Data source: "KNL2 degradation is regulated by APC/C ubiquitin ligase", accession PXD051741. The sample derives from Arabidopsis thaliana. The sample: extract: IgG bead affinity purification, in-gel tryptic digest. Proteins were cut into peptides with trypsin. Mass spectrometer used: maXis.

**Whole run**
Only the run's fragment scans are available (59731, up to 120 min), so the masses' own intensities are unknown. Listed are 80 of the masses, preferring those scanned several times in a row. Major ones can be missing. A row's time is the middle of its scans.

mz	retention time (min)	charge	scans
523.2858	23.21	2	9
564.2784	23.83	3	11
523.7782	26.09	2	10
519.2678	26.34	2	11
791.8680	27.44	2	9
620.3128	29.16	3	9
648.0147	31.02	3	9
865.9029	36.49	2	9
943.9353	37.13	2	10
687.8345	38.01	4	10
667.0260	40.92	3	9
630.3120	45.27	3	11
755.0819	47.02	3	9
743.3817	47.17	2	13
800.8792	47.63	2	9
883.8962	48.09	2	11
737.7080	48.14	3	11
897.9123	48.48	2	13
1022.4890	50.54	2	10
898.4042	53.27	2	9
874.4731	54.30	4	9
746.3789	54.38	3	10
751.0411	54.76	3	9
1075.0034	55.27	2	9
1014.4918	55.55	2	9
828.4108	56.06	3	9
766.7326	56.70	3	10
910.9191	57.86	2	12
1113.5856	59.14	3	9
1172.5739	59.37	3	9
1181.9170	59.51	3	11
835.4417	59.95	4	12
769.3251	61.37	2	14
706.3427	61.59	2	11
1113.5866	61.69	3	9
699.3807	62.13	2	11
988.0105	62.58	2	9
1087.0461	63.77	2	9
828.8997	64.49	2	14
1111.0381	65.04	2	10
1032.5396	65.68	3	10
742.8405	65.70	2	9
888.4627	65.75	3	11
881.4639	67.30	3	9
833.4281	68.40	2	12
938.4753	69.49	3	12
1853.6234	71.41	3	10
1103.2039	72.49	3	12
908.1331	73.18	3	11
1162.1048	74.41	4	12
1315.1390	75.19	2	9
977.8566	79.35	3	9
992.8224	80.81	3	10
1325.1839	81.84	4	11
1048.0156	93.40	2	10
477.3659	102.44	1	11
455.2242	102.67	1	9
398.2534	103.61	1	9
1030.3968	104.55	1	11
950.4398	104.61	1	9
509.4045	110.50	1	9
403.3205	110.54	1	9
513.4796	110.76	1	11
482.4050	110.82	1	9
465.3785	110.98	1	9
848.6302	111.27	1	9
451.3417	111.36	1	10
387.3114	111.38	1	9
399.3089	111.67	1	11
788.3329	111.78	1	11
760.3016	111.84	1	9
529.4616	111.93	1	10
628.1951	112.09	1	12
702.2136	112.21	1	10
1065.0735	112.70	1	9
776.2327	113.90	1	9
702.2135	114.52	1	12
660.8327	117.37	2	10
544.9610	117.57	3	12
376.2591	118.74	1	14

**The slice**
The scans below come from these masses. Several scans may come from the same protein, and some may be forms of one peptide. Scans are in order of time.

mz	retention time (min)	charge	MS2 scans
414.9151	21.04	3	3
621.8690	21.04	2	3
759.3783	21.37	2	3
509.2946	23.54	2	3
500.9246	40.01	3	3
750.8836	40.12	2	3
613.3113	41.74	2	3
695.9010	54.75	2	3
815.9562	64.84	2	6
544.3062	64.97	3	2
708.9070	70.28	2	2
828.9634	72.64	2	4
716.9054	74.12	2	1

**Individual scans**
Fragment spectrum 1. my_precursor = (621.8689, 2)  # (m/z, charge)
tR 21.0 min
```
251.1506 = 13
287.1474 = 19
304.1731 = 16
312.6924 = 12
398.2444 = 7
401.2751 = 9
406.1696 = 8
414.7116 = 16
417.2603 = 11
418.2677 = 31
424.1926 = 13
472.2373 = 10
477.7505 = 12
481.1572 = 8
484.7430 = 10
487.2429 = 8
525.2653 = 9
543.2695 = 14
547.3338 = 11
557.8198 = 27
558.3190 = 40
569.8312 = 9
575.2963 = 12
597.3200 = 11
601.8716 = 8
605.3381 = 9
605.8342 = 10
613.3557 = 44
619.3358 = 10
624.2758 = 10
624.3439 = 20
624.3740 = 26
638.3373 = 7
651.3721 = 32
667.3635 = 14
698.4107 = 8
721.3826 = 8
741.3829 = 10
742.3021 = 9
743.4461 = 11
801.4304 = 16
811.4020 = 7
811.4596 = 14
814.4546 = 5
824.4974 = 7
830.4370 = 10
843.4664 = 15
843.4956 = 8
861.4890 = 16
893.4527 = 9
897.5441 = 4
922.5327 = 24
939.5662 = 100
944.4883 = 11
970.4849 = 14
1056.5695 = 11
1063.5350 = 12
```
ID: FRPVTLERPK
Certainty: 90%
Peak assignments:
- 287.1474: b_2-NH3
- 304.1731: b_2
- 312.6924: y_5-H2O 2+
- 613.3557: precursor-NH3 2+
- 624.3740: y_5-H2O
- 743.4461: y_6
- 824.4974: y_7-H2O
- 843.4664: b_7
- 922.5327: y_8-NH3
- 939.5662: y_8

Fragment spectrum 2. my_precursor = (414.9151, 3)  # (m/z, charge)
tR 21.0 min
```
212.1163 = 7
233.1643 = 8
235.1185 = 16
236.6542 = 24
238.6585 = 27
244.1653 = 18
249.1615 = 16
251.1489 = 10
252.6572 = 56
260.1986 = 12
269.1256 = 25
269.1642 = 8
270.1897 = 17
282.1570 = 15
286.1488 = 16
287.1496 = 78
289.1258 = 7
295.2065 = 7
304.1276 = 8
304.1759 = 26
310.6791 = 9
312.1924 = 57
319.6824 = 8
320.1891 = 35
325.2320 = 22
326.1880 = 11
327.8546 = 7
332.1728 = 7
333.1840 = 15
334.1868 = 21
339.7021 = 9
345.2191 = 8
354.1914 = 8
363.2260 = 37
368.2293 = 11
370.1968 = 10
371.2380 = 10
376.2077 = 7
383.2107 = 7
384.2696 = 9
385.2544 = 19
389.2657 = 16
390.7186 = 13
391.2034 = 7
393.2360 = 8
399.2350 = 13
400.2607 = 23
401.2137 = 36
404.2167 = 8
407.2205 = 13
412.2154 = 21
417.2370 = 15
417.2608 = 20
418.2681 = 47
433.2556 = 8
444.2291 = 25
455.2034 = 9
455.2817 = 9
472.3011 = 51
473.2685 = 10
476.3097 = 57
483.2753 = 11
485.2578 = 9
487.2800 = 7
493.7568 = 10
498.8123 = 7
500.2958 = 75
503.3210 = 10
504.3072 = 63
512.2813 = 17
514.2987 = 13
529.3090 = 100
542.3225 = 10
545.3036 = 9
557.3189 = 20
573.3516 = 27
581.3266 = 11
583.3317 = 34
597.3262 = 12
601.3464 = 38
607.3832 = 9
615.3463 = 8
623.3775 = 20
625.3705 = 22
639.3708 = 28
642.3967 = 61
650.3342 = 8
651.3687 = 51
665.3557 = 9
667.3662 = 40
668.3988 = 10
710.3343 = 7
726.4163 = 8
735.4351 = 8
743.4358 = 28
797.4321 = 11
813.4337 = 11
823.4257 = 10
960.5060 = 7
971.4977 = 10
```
ID: FRPVTLERPK
Certainty: 99%
Peak assignments:
- 244.1653: y_2
- 287.1496: b_2-NH3
- 304.1759: b_2
- 399.2350: internal-LER
- 400.2607: y_3
- 472.3011: a_4
- 483.2753: b_4-NH3
- 500.2958: b_4
- 512.2813: y_4-NH3
- 529.3090: y_4
- 573.3516: a_5
- 583.3317: b_5-H2O
- 601.3464: b_5
- 625.3705: y_5-NH3
- 642.3967: y_5
- 726.4163: y_6-NH3
- 743.4358: y_6

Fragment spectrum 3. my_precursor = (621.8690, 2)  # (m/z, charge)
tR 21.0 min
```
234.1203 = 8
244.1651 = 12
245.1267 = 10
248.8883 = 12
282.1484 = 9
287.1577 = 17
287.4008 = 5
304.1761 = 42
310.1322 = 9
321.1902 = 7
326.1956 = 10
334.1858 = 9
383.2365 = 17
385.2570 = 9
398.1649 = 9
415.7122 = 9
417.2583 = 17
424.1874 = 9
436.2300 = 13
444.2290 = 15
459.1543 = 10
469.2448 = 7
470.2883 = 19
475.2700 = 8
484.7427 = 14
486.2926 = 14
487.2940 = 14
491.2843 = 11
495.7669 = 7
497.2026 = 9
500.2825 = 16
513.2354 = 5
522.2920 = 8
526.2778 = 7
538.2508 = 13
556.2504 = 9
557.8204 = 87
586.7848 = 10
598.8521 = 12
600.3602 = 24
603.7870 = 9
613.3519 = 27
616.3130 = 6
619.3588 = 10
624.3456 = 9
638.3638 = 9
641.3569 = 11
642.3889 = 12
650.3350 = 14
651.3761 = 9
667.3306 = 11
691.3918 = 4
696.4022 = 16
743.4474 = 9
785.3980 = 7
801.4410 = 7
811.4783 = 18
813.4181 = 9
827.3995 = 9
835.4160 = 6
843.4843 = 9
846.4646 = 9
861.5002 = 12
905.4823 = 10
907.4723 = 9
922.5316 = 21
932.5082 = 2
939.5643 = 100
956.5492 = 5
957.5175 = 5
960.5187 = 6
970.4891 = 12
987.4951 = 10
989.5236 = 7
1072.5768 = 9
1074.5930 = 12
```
Same neutral mass as scan 2, in a different charge state and at about the same time. Recurring here: that scan's b_2, y_2, y_5 and y_6.
ID: FRPVTLERPK
Certainty: 99%
Peak assignments:
- 244.1651: y_2
- 304.1761: b_2
- 383.2365: y_3-NH3
- 470.2883: y_8 2+
- 491.2843: b_8-H2O 2+
- 500.2825: b_8 2+
- 613.3519: precursor-NH3 2+
- 642.3889: y_5
- 696.4022: internal-PVTLER
- 743.4474: y_6
- 843.4843: b_7
- 922.5316: y_8-NH3
- 939.5643: y_8

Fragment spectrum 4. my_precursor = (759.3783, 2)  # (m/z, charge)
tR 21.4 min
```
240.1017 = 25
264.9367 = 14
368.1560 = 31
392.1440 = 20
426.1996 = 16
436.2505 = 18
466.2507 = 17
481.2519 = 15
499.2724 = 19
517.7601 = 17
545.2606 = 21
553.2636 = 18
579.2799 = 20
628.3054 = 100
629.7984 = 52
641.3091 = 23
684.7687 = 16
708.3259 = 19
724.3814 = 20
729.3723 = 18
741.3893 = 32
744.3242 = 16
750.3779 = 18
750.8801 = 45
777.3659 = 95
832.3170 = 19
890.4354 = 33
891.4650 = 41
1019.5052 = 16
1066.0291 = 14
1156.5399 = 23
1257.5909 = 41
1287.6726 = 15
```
ID: IFTHEIHSSYAGR
Certainty: 99%
Peak assignments:
- 368.1560: internal-THE
- 481.2519: b_4-H2O
- 499.2724: b_4
- 517.7601: b_9-H2O 2+
- 553.2636: y_5
- 628.3054: b_5
- 741.3893: b_6
- 750.3779: precursor-H2O 2+
- 750.8801: precursor-NH3 2+
- 777.3659: y_7
- 890.4354: y_8
- 1019.5052: y_9
- 1156.5399: y_10
- 1257.5909: y_11

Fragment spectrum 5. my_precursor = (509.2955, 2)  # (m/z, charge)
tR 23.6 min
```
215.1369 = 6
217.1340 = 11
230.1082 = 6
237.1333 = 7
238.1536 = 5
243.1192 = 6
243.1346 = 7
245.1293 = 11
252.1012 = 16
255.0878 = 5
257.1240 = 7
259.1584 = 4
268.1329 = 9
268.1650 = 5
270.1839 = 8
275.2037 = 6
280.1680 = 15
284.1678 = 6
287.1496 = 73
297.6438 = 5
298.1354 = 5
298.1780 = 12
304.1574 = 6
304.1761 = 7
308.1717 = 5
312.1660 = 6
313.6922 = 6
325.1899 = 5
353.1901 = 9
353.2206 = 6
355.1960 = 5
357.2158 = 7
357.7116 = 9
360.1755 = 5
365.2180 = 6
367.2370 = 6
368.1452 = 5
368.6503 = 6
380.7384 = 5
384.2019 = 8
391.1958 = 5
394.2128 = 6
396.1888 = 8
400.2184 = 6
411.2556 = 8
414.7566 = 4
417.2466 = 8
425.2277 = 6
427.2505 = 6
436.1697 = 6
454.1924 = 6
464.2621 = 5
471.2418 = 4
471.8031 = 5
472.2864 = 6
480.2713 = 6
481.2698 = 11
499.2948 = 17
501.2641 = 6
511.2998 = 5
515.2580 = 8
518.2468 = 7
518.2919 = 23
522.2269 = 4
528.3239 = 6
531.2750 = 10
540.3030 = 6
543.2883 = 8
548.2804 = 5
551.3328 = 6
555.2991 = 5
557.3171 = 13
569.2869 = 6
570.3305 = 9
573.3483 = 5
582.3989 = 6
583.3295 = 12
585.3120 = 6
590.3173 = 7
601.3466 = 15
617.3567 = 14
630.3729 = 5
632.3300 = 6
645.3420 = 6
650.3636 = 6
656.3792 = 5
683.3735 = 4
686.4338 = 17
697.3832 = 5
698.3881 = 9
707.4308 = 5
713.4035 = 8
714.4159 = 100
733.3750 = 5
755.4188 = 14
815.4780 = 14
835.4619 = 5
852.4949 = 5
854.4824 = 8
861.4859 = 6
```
Compared with scan 3, this peptide measures about 225.15 Da lighter. Recurring here: that scan's b_2. Moved by the same mass: scan 3's y_5 to 417.2466 (y_3 here), y_6 to 518.2919 (y_4 here).
ID: FRPVTLER
Certainty: 95%
Peak assignments:
- 287.1496: b_2-NH3
- 304.1574: y_2
- 304.1761: b_2
- 357.7116: b_6 2+
- 384.2019: b_3-NH3
- 400.2184: y_3-NH3
- 411.2556: internal-PVTL
- 417.2466: y_3
- 427.2505: y_7-NH3 2+
- 501.2641: y_4-NH3
- 518.2919: y_4
- 540.3030: internal-PVTLE
- 573.3483: a_5
- 583.3295: b_5-H2O
- 601.3466: b_5
- 617.3567: y_5
- 686.4338: a_6
- 697.3832: y_6-NH3
- 714.4159: b_6
- 852.4949: y_7-H2O

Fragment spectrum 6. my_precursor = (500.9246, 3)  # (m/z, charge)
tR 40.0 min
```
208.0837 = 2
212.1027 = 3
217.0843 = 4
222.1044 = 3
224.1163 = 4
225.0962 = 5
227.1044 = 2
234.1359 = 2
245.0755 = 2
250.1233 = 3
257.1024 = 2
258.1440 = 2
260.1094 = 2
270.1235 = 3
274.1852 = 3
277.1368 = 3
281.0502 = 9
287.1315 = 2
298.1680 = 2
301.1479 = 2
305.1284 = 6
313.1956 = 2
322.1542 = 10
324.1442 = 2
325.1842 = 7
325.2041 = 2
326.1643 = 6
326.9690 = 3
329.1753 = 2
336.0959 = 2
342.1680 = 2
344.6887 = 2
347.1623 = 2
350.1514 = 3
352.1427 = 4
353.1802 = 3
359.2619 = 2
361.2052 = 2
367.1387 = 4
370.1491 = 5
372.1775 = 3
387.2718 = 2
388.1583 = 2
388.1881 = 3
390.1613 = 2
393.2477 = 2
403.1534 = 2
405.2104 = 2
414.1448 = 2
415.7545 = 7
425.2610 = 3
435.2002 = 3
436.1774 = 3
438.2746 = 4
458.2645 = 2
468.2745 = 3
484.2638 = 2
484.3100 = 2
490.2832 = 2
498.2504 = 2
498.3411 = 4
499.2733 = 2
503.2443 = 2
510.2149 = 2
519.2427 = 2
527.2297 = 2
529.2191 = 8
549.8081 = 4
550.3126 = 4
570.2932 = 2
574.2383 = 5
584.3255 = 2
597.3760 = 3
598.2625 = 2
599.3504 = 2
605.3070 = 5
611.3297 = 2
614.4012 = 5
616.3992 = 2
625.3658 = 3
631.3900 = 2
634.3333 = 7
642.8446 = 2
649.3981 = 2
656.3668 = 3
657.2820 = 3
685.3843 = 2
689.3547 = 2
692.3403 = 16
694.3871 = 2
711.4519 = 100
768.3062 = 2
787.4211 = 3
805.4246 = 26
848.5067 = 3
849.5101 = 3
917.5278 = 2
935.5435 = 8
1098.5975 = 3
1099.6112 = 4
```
ID: SEWYSHPNLLVR
Certainty: 99%
Peak assignments:
- 217.0843: b_2
- 274.1852: y_2
- 325.1842: internal-PNL
- 370.1491: internal-YSH-H2O
- 387.2718: y_3
- 388.1583: internal-YSH
- 403.1534: b_3
- 438.2746: internal-PNLL
- 468.2745: y_8 2+
- 549.8081: y_9 2+
- 550.3126: y_9 2+ isotope
- 574.2383: internal-WYSH
- 597.3760: y_5-NH3
- 614.4012: y_5
- 634.3333: y_10-NH3 2+
- 642.8446: y_10 2+
- 711.4519: y_6
- 848.5067: y_7
- 917.5278: y_8-H2O
- 935.5435: y_8
- 1098.5975: y_9

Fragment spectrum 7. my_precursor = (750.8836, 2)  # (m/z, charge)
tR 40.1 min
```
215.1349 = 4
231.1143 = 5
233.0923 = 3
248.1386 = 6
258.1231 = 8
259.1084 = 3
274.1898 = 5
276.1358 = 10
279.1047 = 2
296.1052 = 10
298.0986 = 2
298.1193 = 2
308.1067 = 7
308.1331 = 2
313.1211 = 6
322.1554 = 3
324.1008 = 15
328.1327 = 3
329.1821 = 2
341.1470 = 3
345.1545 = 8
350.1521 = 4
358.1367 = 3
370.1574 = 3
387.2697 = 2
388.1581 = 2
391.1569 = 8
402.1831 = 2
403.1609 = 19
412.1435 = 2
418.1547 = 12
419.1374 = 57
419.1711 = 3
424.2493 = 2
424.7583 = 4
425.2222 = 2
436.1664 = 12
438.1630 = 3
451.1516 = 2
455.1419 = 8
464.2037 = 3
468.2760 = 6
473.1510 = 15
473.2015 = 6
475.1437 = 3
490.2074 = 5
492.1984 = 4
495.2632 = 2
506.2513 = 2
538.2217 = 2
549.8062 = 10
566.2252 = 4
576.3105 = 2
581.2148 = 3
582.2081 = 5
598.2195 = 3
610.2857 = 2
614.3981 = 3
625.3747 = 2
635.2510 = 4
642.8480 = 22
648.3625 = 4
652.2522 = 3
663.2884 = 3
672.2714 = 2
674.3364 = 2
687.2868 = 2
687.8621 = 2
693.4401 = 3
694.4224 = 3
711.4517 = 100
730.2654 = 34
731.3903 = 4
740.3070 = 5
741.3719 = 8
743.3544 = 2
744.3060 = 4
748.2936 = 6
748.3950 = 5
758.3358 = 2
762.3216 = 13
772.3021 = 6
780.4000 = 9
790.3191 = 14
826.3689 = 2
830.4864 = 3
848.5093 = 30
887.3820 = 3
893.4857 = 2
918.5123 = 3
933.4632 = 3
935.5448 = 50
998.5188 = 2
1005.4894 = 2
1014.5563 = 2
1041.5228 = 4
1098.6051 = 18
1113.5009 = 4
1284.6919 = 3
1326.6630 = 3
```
Same neutral mass as scan 6, in a different charge state and at about the same time. Recurring here: that scan's y_5, y_6, y_7, y_8, y_8 2+, y_9, y_9 2+ and y_10 2+.
ID: SEWYSHPNLLVR
Certainty: 99%
Peak assignments:
- 274.1898: y_2
- 322.1554: internal-WY-CO
- 350.1521: internal-WY
- 387.2697: y_3
- 403.1609: b_3
- 424.7583: y_7 2+
- 468.2760: y_8 2+
- 492.1984: b_8-H2O 2+
- 549.8062: y_9 2+
- 566.2252: b_4
- 614.3981: y_5
- 635.2510: b_5-H2O
- 642.8480: y_10 2+
- 694.4224: y_6-NH3
- 711.4517: y_6
- 762.3216: a_6
- 772.3021: b_6-H2O
- 790.3191: b_6
- 848.5093: y_7
- 918.5123: y_8-NH3
- 935.5448: y_8
- 1098.6051: y_9
- 1284.6919: y_10
- 1326.6630: b_11

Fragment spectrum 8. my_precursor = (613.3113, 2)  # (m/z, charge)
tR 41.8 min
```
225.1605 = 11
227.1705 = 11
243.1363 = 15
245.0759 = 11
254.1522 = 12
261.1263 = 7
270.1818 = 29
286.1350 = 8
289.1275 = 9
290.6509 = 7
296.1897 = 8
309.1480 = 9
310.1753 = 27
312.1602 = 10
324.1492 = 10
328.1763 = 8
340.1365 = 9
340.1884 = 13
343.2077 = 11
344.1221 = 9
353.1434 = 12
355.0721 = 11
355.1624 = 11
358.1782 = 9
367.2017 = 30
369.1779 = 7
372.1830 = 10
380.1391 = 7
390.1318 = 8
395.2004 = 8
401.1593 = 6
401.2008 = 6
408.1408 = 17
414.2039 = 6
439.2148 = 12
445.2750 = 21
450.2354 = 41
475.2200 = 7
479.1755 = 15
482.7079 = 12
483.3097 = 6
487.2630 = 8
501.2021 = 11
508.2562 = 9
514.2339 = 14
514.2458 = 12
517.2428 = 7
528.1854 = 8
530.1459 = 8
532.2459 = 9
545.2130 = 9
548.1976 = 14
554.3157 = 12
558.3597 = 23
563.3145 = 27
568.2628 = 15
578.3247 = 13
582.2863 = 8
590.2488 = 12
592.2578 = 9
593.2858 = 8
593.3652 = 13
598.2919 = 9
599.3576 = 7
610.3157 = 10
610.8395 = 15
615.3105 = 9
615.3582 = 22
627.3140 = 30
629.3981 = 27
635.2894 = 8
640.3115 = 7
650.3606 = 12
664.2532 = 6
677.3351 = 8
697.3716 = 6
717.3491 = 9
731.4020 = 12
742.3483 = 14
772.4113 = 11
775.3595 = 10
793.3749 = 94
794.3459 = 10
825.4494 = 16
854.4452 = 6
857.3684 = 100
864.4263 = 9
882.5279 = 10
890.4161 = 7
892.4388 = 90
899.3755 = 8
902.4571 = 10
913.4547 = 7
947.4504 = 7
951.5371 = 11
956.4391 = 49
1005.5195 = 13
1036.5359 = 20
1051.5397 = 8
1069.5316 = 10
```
ID: GVLVDDIM[Oxidation]GYK
Certainty: 99%
Peak assignments:
- 270.1818: b_3
- 310.1753: y_2
- 367.2017: y_3
- 450.2354: y_4-CH4SO
- 514.2339: y_4
- 627.3140: y_5
- 742.3483: y_6
- 793.3749: y_7-CH4SO
- 857.3684: y_7
- 892.4388: y_8-CH4SO
- 956.4391: y_8
- 1069.5316: y_9

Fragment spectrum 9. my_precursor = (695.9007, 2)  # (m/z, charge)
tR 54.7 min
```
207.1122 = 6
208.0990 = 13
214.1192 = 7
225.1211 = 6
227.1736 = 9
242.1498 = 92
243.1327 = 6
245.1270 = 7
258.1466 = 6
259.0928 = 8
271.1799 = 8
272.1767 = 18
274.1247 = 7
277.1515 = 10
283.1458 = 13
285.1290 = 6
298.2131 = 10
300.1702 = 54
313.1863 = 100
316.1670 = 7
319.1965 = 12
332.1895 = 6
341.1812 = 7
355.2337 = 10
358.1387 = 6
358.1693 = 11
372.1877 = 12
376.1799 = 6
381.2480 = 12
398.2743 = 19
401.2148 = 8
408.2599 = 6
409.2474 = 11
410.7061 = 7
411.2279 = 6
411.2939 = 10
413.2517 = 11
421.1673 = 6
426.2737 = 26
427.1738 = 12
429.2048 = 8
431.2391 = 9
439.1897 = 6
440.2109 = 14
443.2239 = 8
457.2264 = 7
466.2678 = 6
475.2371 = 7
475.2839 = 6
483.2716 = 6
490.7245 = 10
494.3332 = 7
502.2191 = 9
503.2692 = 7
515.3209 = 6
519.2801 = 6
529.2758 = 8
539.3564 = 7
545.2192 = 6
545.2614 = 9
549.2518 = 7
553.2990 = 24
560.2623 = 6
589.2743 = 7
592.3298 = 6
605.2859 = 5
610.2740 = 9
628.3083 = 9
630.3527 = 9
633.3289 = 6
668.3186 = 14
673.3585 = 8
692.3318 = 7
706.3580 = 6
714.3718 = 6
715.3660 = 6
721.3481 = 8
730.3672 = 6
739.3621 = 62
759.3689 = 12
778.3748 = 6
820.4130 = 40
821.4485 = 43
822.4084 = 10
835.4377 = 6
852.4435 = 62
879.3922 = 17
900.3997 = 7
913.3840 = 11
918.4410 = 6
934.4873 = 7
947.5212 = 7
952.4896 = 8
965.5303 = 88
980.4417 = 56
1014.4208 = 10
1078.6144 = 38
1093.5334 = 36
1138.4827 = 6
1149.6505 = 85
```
ID: LQAILLADSFATK
Certainty: 99%
Peak assignments:
- 225.1211: b_2-NH3
- 227.1736: internal-IL
- 242.1498: b_2
- 298.2131: internal-AIL
- 313.1863: b_3
- 319.1965: y_3
- 398.2743: a_4
- 408.2599: b_4-H2O
- 409.2474: b_4-NH3
- 411.2939: internal-AILL
- 426.2737: b_4
- 466.2678: y_4
- 483.2716: y_9 2+
- 539.3564: b_5
- 553.2990: y_5
- 630.3527: y_12-H2O 2+
- 668.3186: y_6
- 721.3481: y_7-H2O
- 739.3621: y_7
- 852.4435: y_8
- 947.5212: y_9-H2O
- 965.5303: y_9
- 1078.6144: y_10
- 1149.6505: y_11

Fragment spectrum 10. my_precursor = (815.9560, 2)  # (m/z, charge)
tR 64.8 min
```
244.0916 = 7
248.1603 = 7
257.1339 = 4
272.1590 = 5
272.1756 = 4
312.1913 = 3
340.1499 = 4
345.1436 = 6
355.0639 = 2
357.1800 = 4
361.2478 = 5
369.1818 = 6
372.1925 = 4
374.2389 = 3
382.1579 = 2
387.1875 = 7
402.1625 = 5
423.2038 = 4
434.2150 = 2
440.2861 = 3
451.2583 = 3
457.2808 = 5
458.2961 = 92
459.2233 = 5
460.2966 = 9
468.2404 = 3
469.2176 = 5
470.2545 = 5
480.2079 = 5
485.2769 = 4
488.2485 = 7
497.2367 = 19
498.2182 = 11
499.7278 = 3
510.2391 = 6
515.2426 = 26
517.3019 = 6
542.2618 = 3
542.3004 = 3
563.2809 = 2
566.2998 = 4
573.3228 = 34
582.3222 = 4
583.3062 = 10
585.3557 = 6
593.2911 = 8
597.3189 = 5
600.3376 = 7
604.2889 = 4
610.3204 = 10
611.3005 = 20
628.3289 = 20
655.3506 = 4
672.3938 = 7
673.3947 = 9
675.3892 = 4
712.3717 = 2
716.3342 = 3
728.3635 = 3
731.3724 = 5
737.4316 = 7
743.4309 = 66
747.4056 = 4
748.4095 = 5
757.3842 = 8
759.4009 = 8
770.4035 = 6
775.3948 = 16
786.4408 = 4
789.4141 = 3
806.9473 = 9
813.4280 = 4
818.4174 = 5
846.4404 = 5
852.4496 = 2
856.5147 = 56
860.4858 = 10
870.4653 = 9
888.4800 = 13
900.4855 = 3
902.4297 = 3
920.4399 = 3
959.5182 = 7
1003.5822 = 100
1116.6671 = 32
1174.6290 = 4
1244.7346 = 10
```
ID: LGTDQLFIAVDPLTK
Certainty: 99%
Peak assignments:
- 244.0916: internal-DQ
- 248.1603: y_2
- 272.1590: b_3
- 312.1913: internal-PLT
- 361.2478: y_3
- 369.1818: b_4-H2O
- 387.1875: b_4
- 402.1625: internal-GTDQ
- 440.2861: y_4-H2O
- 458.2961: y_4
- 497.2367: b_5-H2O
- 498.2182: b_5-NH3
- 515.2426: b_5
- 573.3228: y_5
- 600.3376: a_6
- 610.3204: b_6-H2O
- 611.3005: b_6-NH3
- 628.3289: b_6
- 672.3938: y_6
- 743.4309: y_7
- 747.4056: a_7
- 757.3842: b_7-H2O
- 775.3948: b_7
- 806.9473: precursor-H2O 2+
- 856.5147: y_8
- 860.4858: a_8
- 870.4653: b_8-H2O
- 888.4800: b_8
- 959.5182: b_9
- 1003.5822: y_9
- 1116.6671: y_10
- 1244.7346: y_11

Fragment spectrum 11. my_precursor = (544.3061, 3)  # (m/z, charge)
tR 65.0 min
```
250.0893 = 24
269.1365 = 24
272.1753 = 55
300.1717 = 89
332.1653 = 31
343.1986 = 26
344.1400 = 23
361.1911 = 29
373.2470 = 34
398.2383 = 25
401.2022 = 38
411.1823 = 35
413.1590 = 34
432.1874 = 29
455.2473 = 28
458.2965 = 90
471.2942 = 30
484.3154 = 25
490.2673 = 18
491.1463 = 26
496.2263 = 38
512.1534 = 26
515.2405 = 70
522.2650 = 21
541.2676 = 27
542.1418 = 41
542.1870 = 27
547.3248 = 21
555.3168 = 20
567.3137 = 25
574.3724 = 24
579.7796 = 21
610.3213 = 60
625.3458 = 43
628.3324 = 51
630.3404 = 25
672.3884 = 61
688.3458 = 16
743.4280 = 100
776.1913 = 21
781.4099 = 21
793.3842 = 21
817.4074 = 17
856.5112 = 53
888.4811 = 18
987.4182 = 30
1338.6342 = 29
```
The same neutral mass as scan 10, in a different charge state and at about the same time. The peaks in common include scan 10's b_5, b_6, b_8, y_4, y_6, y_7 and y_8.
ID: LGTDQLFIAVDPLTK
Certainty: 90%
Peak assignments:
- 458.2965: y_4
- 515.2405: b_5
- 555.3168: y_5-H2O
- 610.3213: b_6-H2O
- 628.3324: b_6
- 672.3884: y_6
- 743.4280: y_7
- 856.5112: y_8
- 888.4811: b_8

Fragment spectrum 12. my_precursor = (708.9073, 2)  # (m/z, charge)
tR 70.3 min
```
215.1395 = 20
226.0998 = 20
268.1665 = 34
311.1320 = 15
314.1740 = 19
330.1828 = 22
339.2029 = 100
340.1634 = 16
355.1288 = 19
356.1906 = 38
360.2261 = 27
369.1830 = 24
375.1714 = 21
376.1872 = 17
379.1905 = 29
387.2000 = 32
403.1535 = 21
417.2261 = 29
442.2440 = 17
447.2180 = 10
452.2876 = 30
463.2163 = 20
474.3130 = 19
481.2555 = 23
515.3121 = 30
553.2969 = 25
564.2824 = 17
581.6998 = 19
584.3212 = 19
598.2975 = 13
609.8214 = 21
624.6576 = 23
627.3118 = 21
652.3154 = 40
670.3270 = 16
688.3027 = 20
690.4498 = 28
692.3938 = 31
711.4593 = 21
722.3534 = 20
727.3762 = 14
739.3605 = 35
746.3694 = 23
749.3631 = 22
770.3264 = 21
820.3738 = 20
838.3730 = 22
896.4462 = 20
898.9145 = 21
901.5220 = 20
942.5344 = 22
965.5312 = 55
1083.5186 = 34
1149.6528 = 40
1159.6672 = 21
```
ID: [Delta:H(2)C(2)]-LQAILLADSFATK
Certainty: 40%
Peak assignments:
- 268.1665: b_2
- 339.2029: b_3
- 452.2876: b_4
- 553.2969: y_5
- 739.3605: y_7
- 965.5312: y_9
- 1149.6528: y_11

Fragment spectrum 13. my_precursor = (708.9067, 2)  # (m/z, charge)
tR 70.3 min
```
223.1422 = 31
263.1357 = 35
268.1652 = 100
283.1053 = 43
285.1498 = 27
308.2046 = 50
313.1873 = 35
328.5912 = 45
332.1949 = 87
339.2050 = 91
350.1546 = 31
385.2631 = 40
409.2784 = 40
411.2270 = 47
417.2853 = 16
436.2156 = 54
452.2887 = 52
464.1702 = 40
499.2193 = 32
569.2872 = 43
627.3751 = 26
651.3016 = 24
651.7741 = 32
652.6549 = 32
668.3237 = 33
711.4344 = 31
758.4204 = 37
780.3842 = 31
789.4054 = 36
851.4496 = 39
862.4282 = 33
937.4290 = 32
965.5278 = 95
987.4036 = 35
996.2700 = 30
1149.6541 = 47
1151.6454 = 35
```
ID: [Delta:H(2)C(2)]-LQAILLADSFATK
Certainty: 40%
Peak assignments:
- 268.1652: b_2
- 313.1873: internal-QAI
- 339.2050: b_3
- 452.2887: b_4
- 651.3016: y_6-NH3
- 668.3237: y_6
- 965.5278: y_9
- 1149.6541: y_11
- 1151.6454: b_11-H2O

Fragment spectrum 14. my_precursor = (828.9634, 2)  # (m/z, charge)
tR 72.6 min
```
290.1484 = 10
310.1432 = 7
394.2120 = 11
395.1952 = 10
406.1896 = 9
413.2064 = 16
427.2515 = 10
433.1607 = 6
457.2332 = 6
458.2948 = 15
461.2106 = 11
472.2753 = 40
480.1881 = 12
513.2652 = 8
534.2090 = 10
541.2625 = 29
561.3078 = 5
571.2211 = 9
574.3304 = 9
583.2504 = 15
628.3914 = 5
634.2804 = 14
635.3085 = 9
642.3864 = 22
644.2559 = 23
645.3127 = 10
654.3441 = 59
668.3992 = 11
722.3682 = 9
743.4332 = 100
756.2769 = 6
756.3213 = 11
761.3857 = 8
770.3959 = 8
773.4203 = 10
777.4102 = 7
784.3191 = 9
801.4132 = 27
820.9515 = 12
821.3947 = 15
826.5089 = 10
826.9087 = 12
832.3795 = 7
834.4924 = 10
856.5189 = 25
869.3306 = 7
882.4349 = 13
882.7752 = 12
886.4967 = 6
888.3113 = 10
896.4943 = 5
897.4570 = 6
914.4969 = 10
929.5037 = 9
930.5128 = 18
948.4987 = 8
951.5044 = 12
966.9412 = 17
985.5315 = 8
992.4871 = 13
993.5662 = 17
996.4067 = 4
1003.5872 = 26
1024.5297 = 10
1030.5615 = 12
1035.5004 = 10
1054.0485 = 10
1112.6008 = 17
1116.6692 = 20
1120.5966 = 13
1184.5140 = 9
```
Compared with scan 10, the neutral mass is about 26.01 Da heavier. Shared peaks include that scan's y_4, y_7, y_8, y_9 and y_10. Shifted by that mass: scan 10's b_4 to 413.2064, b_5 to 541.2625, b_6 to 654.3441, b_7 to 801.4132, b_8 to 914.4969.
ID: [Delta:H(2)C(2)]-LGTDQLFIAVDPLTK
Certainty: 85%
Peak assignments:
- 395.1952: b_4-H2O
- 413.2064: b_4
- 458.2948: y_4
- 513.2652: a_5
- 541.2625: b_5
- 654.3441: b_6
- 743.4332: y_7
- 773.4203: a_7
- 801.4132: b_7
- 856.5189: y_8
- 896.4943: b_8-H2O
- 897.4570: b_8-NH3
- 914.4969: b_8
- 985.5315: b_9
- 1003.5872: y_9
- 1116.6692: y_10

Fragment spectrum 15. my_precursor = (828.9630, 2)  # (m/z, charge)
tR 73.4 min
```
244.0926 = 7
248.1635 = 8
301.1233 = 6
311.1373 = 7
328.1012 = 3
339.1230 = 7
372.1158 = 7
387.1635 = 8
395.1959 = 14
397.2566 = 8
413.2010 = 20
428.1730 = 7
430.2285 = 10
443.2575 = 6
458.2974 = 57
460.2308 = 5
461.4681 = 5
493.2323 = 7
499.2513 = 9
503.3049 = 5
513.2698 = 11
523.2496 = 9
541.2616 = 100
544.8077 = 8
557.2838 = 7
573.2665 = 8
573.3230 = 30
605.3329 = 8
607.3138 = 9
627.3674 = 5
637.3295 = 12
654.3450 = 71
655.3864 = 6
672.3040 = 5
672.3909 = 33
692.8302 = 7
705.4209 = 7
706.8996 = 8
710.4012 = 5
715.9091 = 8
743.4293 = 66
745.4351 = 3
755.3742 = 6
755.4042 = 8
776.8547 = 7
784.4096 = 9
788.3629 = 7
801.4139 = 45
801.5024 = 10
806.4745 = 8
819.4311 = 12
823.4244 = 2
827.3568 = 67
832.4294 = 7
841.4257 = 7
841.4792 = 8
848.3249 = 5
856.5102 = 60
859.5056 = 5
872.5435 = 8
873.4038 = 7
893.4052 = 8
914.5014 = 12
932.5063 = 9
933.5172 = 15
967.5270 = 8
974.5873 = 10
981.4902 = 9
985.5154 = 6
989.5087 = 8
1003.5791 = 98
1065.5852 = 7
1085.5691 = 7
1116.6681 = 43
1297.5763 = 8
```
The same precursor as scan 14. Shared peaks include that scan's b_6, b_7, b_8, y_4, y_7, y_8, y_9 and y_10.
ID: [Delta:H(2)C(2)]-LGTDQLFIAVDPLTK
Certainty: 80%
Peak assignments:
- 244.0926: internal-DQ
- 248.1635: y_2
- 395.1959: b_4-H2O
- 413.2010: b_4
- 458.2974: y_4
- 513.2698: a_5
- 523.2496: b_5-H2O
- 541.2616: b_5
- 573.3230: y_5
- 654.3450: b_6
- 672.3909: y_6
- 743.4293: y_7
- 801.4139: b_7
- 856.5102: y_8
- 914.5014: b_8
- 967.5270: b_9-H2O
- 1003.5791: y_9
- 1116.6681: y_10

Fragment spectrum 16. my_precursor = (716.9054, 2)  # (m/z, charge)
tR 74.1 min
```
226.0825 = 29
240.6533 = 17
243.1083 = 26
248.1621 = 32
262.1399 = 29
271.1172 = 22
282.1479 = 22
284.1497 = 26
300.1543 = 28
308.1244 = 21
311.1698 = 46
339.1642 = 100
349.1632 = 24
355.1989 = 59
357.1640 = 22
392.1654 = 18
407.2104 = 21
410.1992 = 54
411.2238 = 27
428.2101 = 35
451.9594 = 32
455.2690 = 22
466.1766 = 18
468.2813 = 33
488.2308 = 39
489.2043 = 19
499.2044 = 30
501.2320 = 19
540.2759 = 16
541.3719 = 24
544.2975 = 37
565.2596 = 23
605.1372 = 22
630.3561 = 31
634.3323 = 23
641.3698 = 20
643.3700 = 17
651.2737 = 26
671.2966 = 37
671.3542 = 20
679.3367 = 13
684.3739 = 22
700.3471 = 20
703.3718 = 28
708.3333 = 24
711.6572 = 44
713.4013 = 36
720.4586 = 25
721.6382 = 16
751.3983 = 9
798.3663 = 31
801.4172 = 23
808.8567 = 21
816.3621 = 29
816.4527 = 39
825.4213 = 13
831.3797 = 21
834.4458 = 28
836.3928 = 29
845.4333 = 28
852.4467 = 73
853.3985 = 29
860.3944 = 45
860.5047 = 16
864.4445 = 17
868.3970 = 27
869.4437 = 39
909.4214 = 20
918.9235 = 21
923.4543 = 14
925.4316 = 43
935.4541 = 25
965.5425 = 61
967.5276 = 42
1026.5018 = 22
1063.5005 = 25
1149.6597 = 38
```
Relative to scan 9, the neutral mass is about 42.01 Da heavier. The peaks in common include scan 9's y_8, y_9 and y_11. Moved by the same mass: that scan's b_3 to 355.1989, b_4 to 468.2813.
ID: [Acetyl]-LQAILLADSFATK
Certainty: 90%
Peak assignments:
- 248.1621: y_2
- 355.1989: b_3
- 468.2813: b_4
- 630.3561: y_12-H2O 2+
- 834.4458: y_8-H2O
- 852.4467: y_8
- 965.5425: y_9
- 1149.6597: y_11

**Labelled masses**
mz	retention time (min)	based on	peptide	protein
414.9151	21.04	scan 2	FRPVTLERPK	Translation initiation factor eIF2B subunit epsilon (A0A178W1Q6)
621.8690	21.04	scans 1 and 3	FRPVTLERPK	Translation initiation factor eIF2B subunit epsilon (A0A178W1Q6)
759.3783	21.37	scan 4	IFTHEIHSSYAGR	Translation initiation factor eIF2B subunit epsilon (A0A178W1Q6)
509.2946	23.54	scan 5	FRPVTLER	Translation initiation factor eIF2B subunit epsilon (A0A178W1Q6)
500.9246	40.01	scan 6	SEWYSHPNLLVR	Translation initiation factor eIF2B subunit epsilon (A0A178W1Q6)
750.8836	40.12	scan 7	SEWYSHPNLLVR	Translation initiation factor eIF2B subunit epsilon (A0A178W1Q6)
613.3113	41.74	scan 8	GVLVDDIM[Oxidation]GYK	Translation initiation factor eIF2B subunit epsilon (A0A178W1Q6)
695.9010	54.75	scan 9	LQAILLADSFATK	Translation initiation factor eIF2B subunit epsilon (A0A178W1Q6)
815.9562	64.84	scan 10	LGTDQLFIAVDPLTK	Translation initiation factor eIF2B subunit epsilon (A0A178W1Q6)
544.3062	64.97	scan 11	LGTDQLFIAVDPLTK	Translation initiation factor eIF2B subunit epsilon (A0A178W1Q6)
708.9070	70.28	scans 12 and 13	[Delta:H(2)C(2)]-LQAILLADSFATK (only a guess)	Translation initiation factor eIF2B subunit epsilon (A0A178W1Q6), if the peptide is right
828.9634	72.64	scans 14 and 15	[Delta:H(2)C(2)]-LGTDQLFIAVDPLTK	Translation initiation factor eIF2B subunit epsilon (A0A178W1Q6)
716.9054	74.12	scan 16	[Acetyl]-LQAILLADSFATK	Translation initiation factor eIF2B subunit epsilon (A0A178W1Q6)

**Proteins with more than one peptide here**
- Scans 1, 2, 3, 4, 5, 6, 7, 8, 9, 10, 11, 14 and 16: 7 peptides of Translation initiation factor eIF2B subunit epsilon (AXX17_At2g31540, A0A178W1Q6). These scans cover residues 25-47, 91-102, 183-197 and 265-288 of its 729 residues. Scans 12, 13 and 15 may belong here too.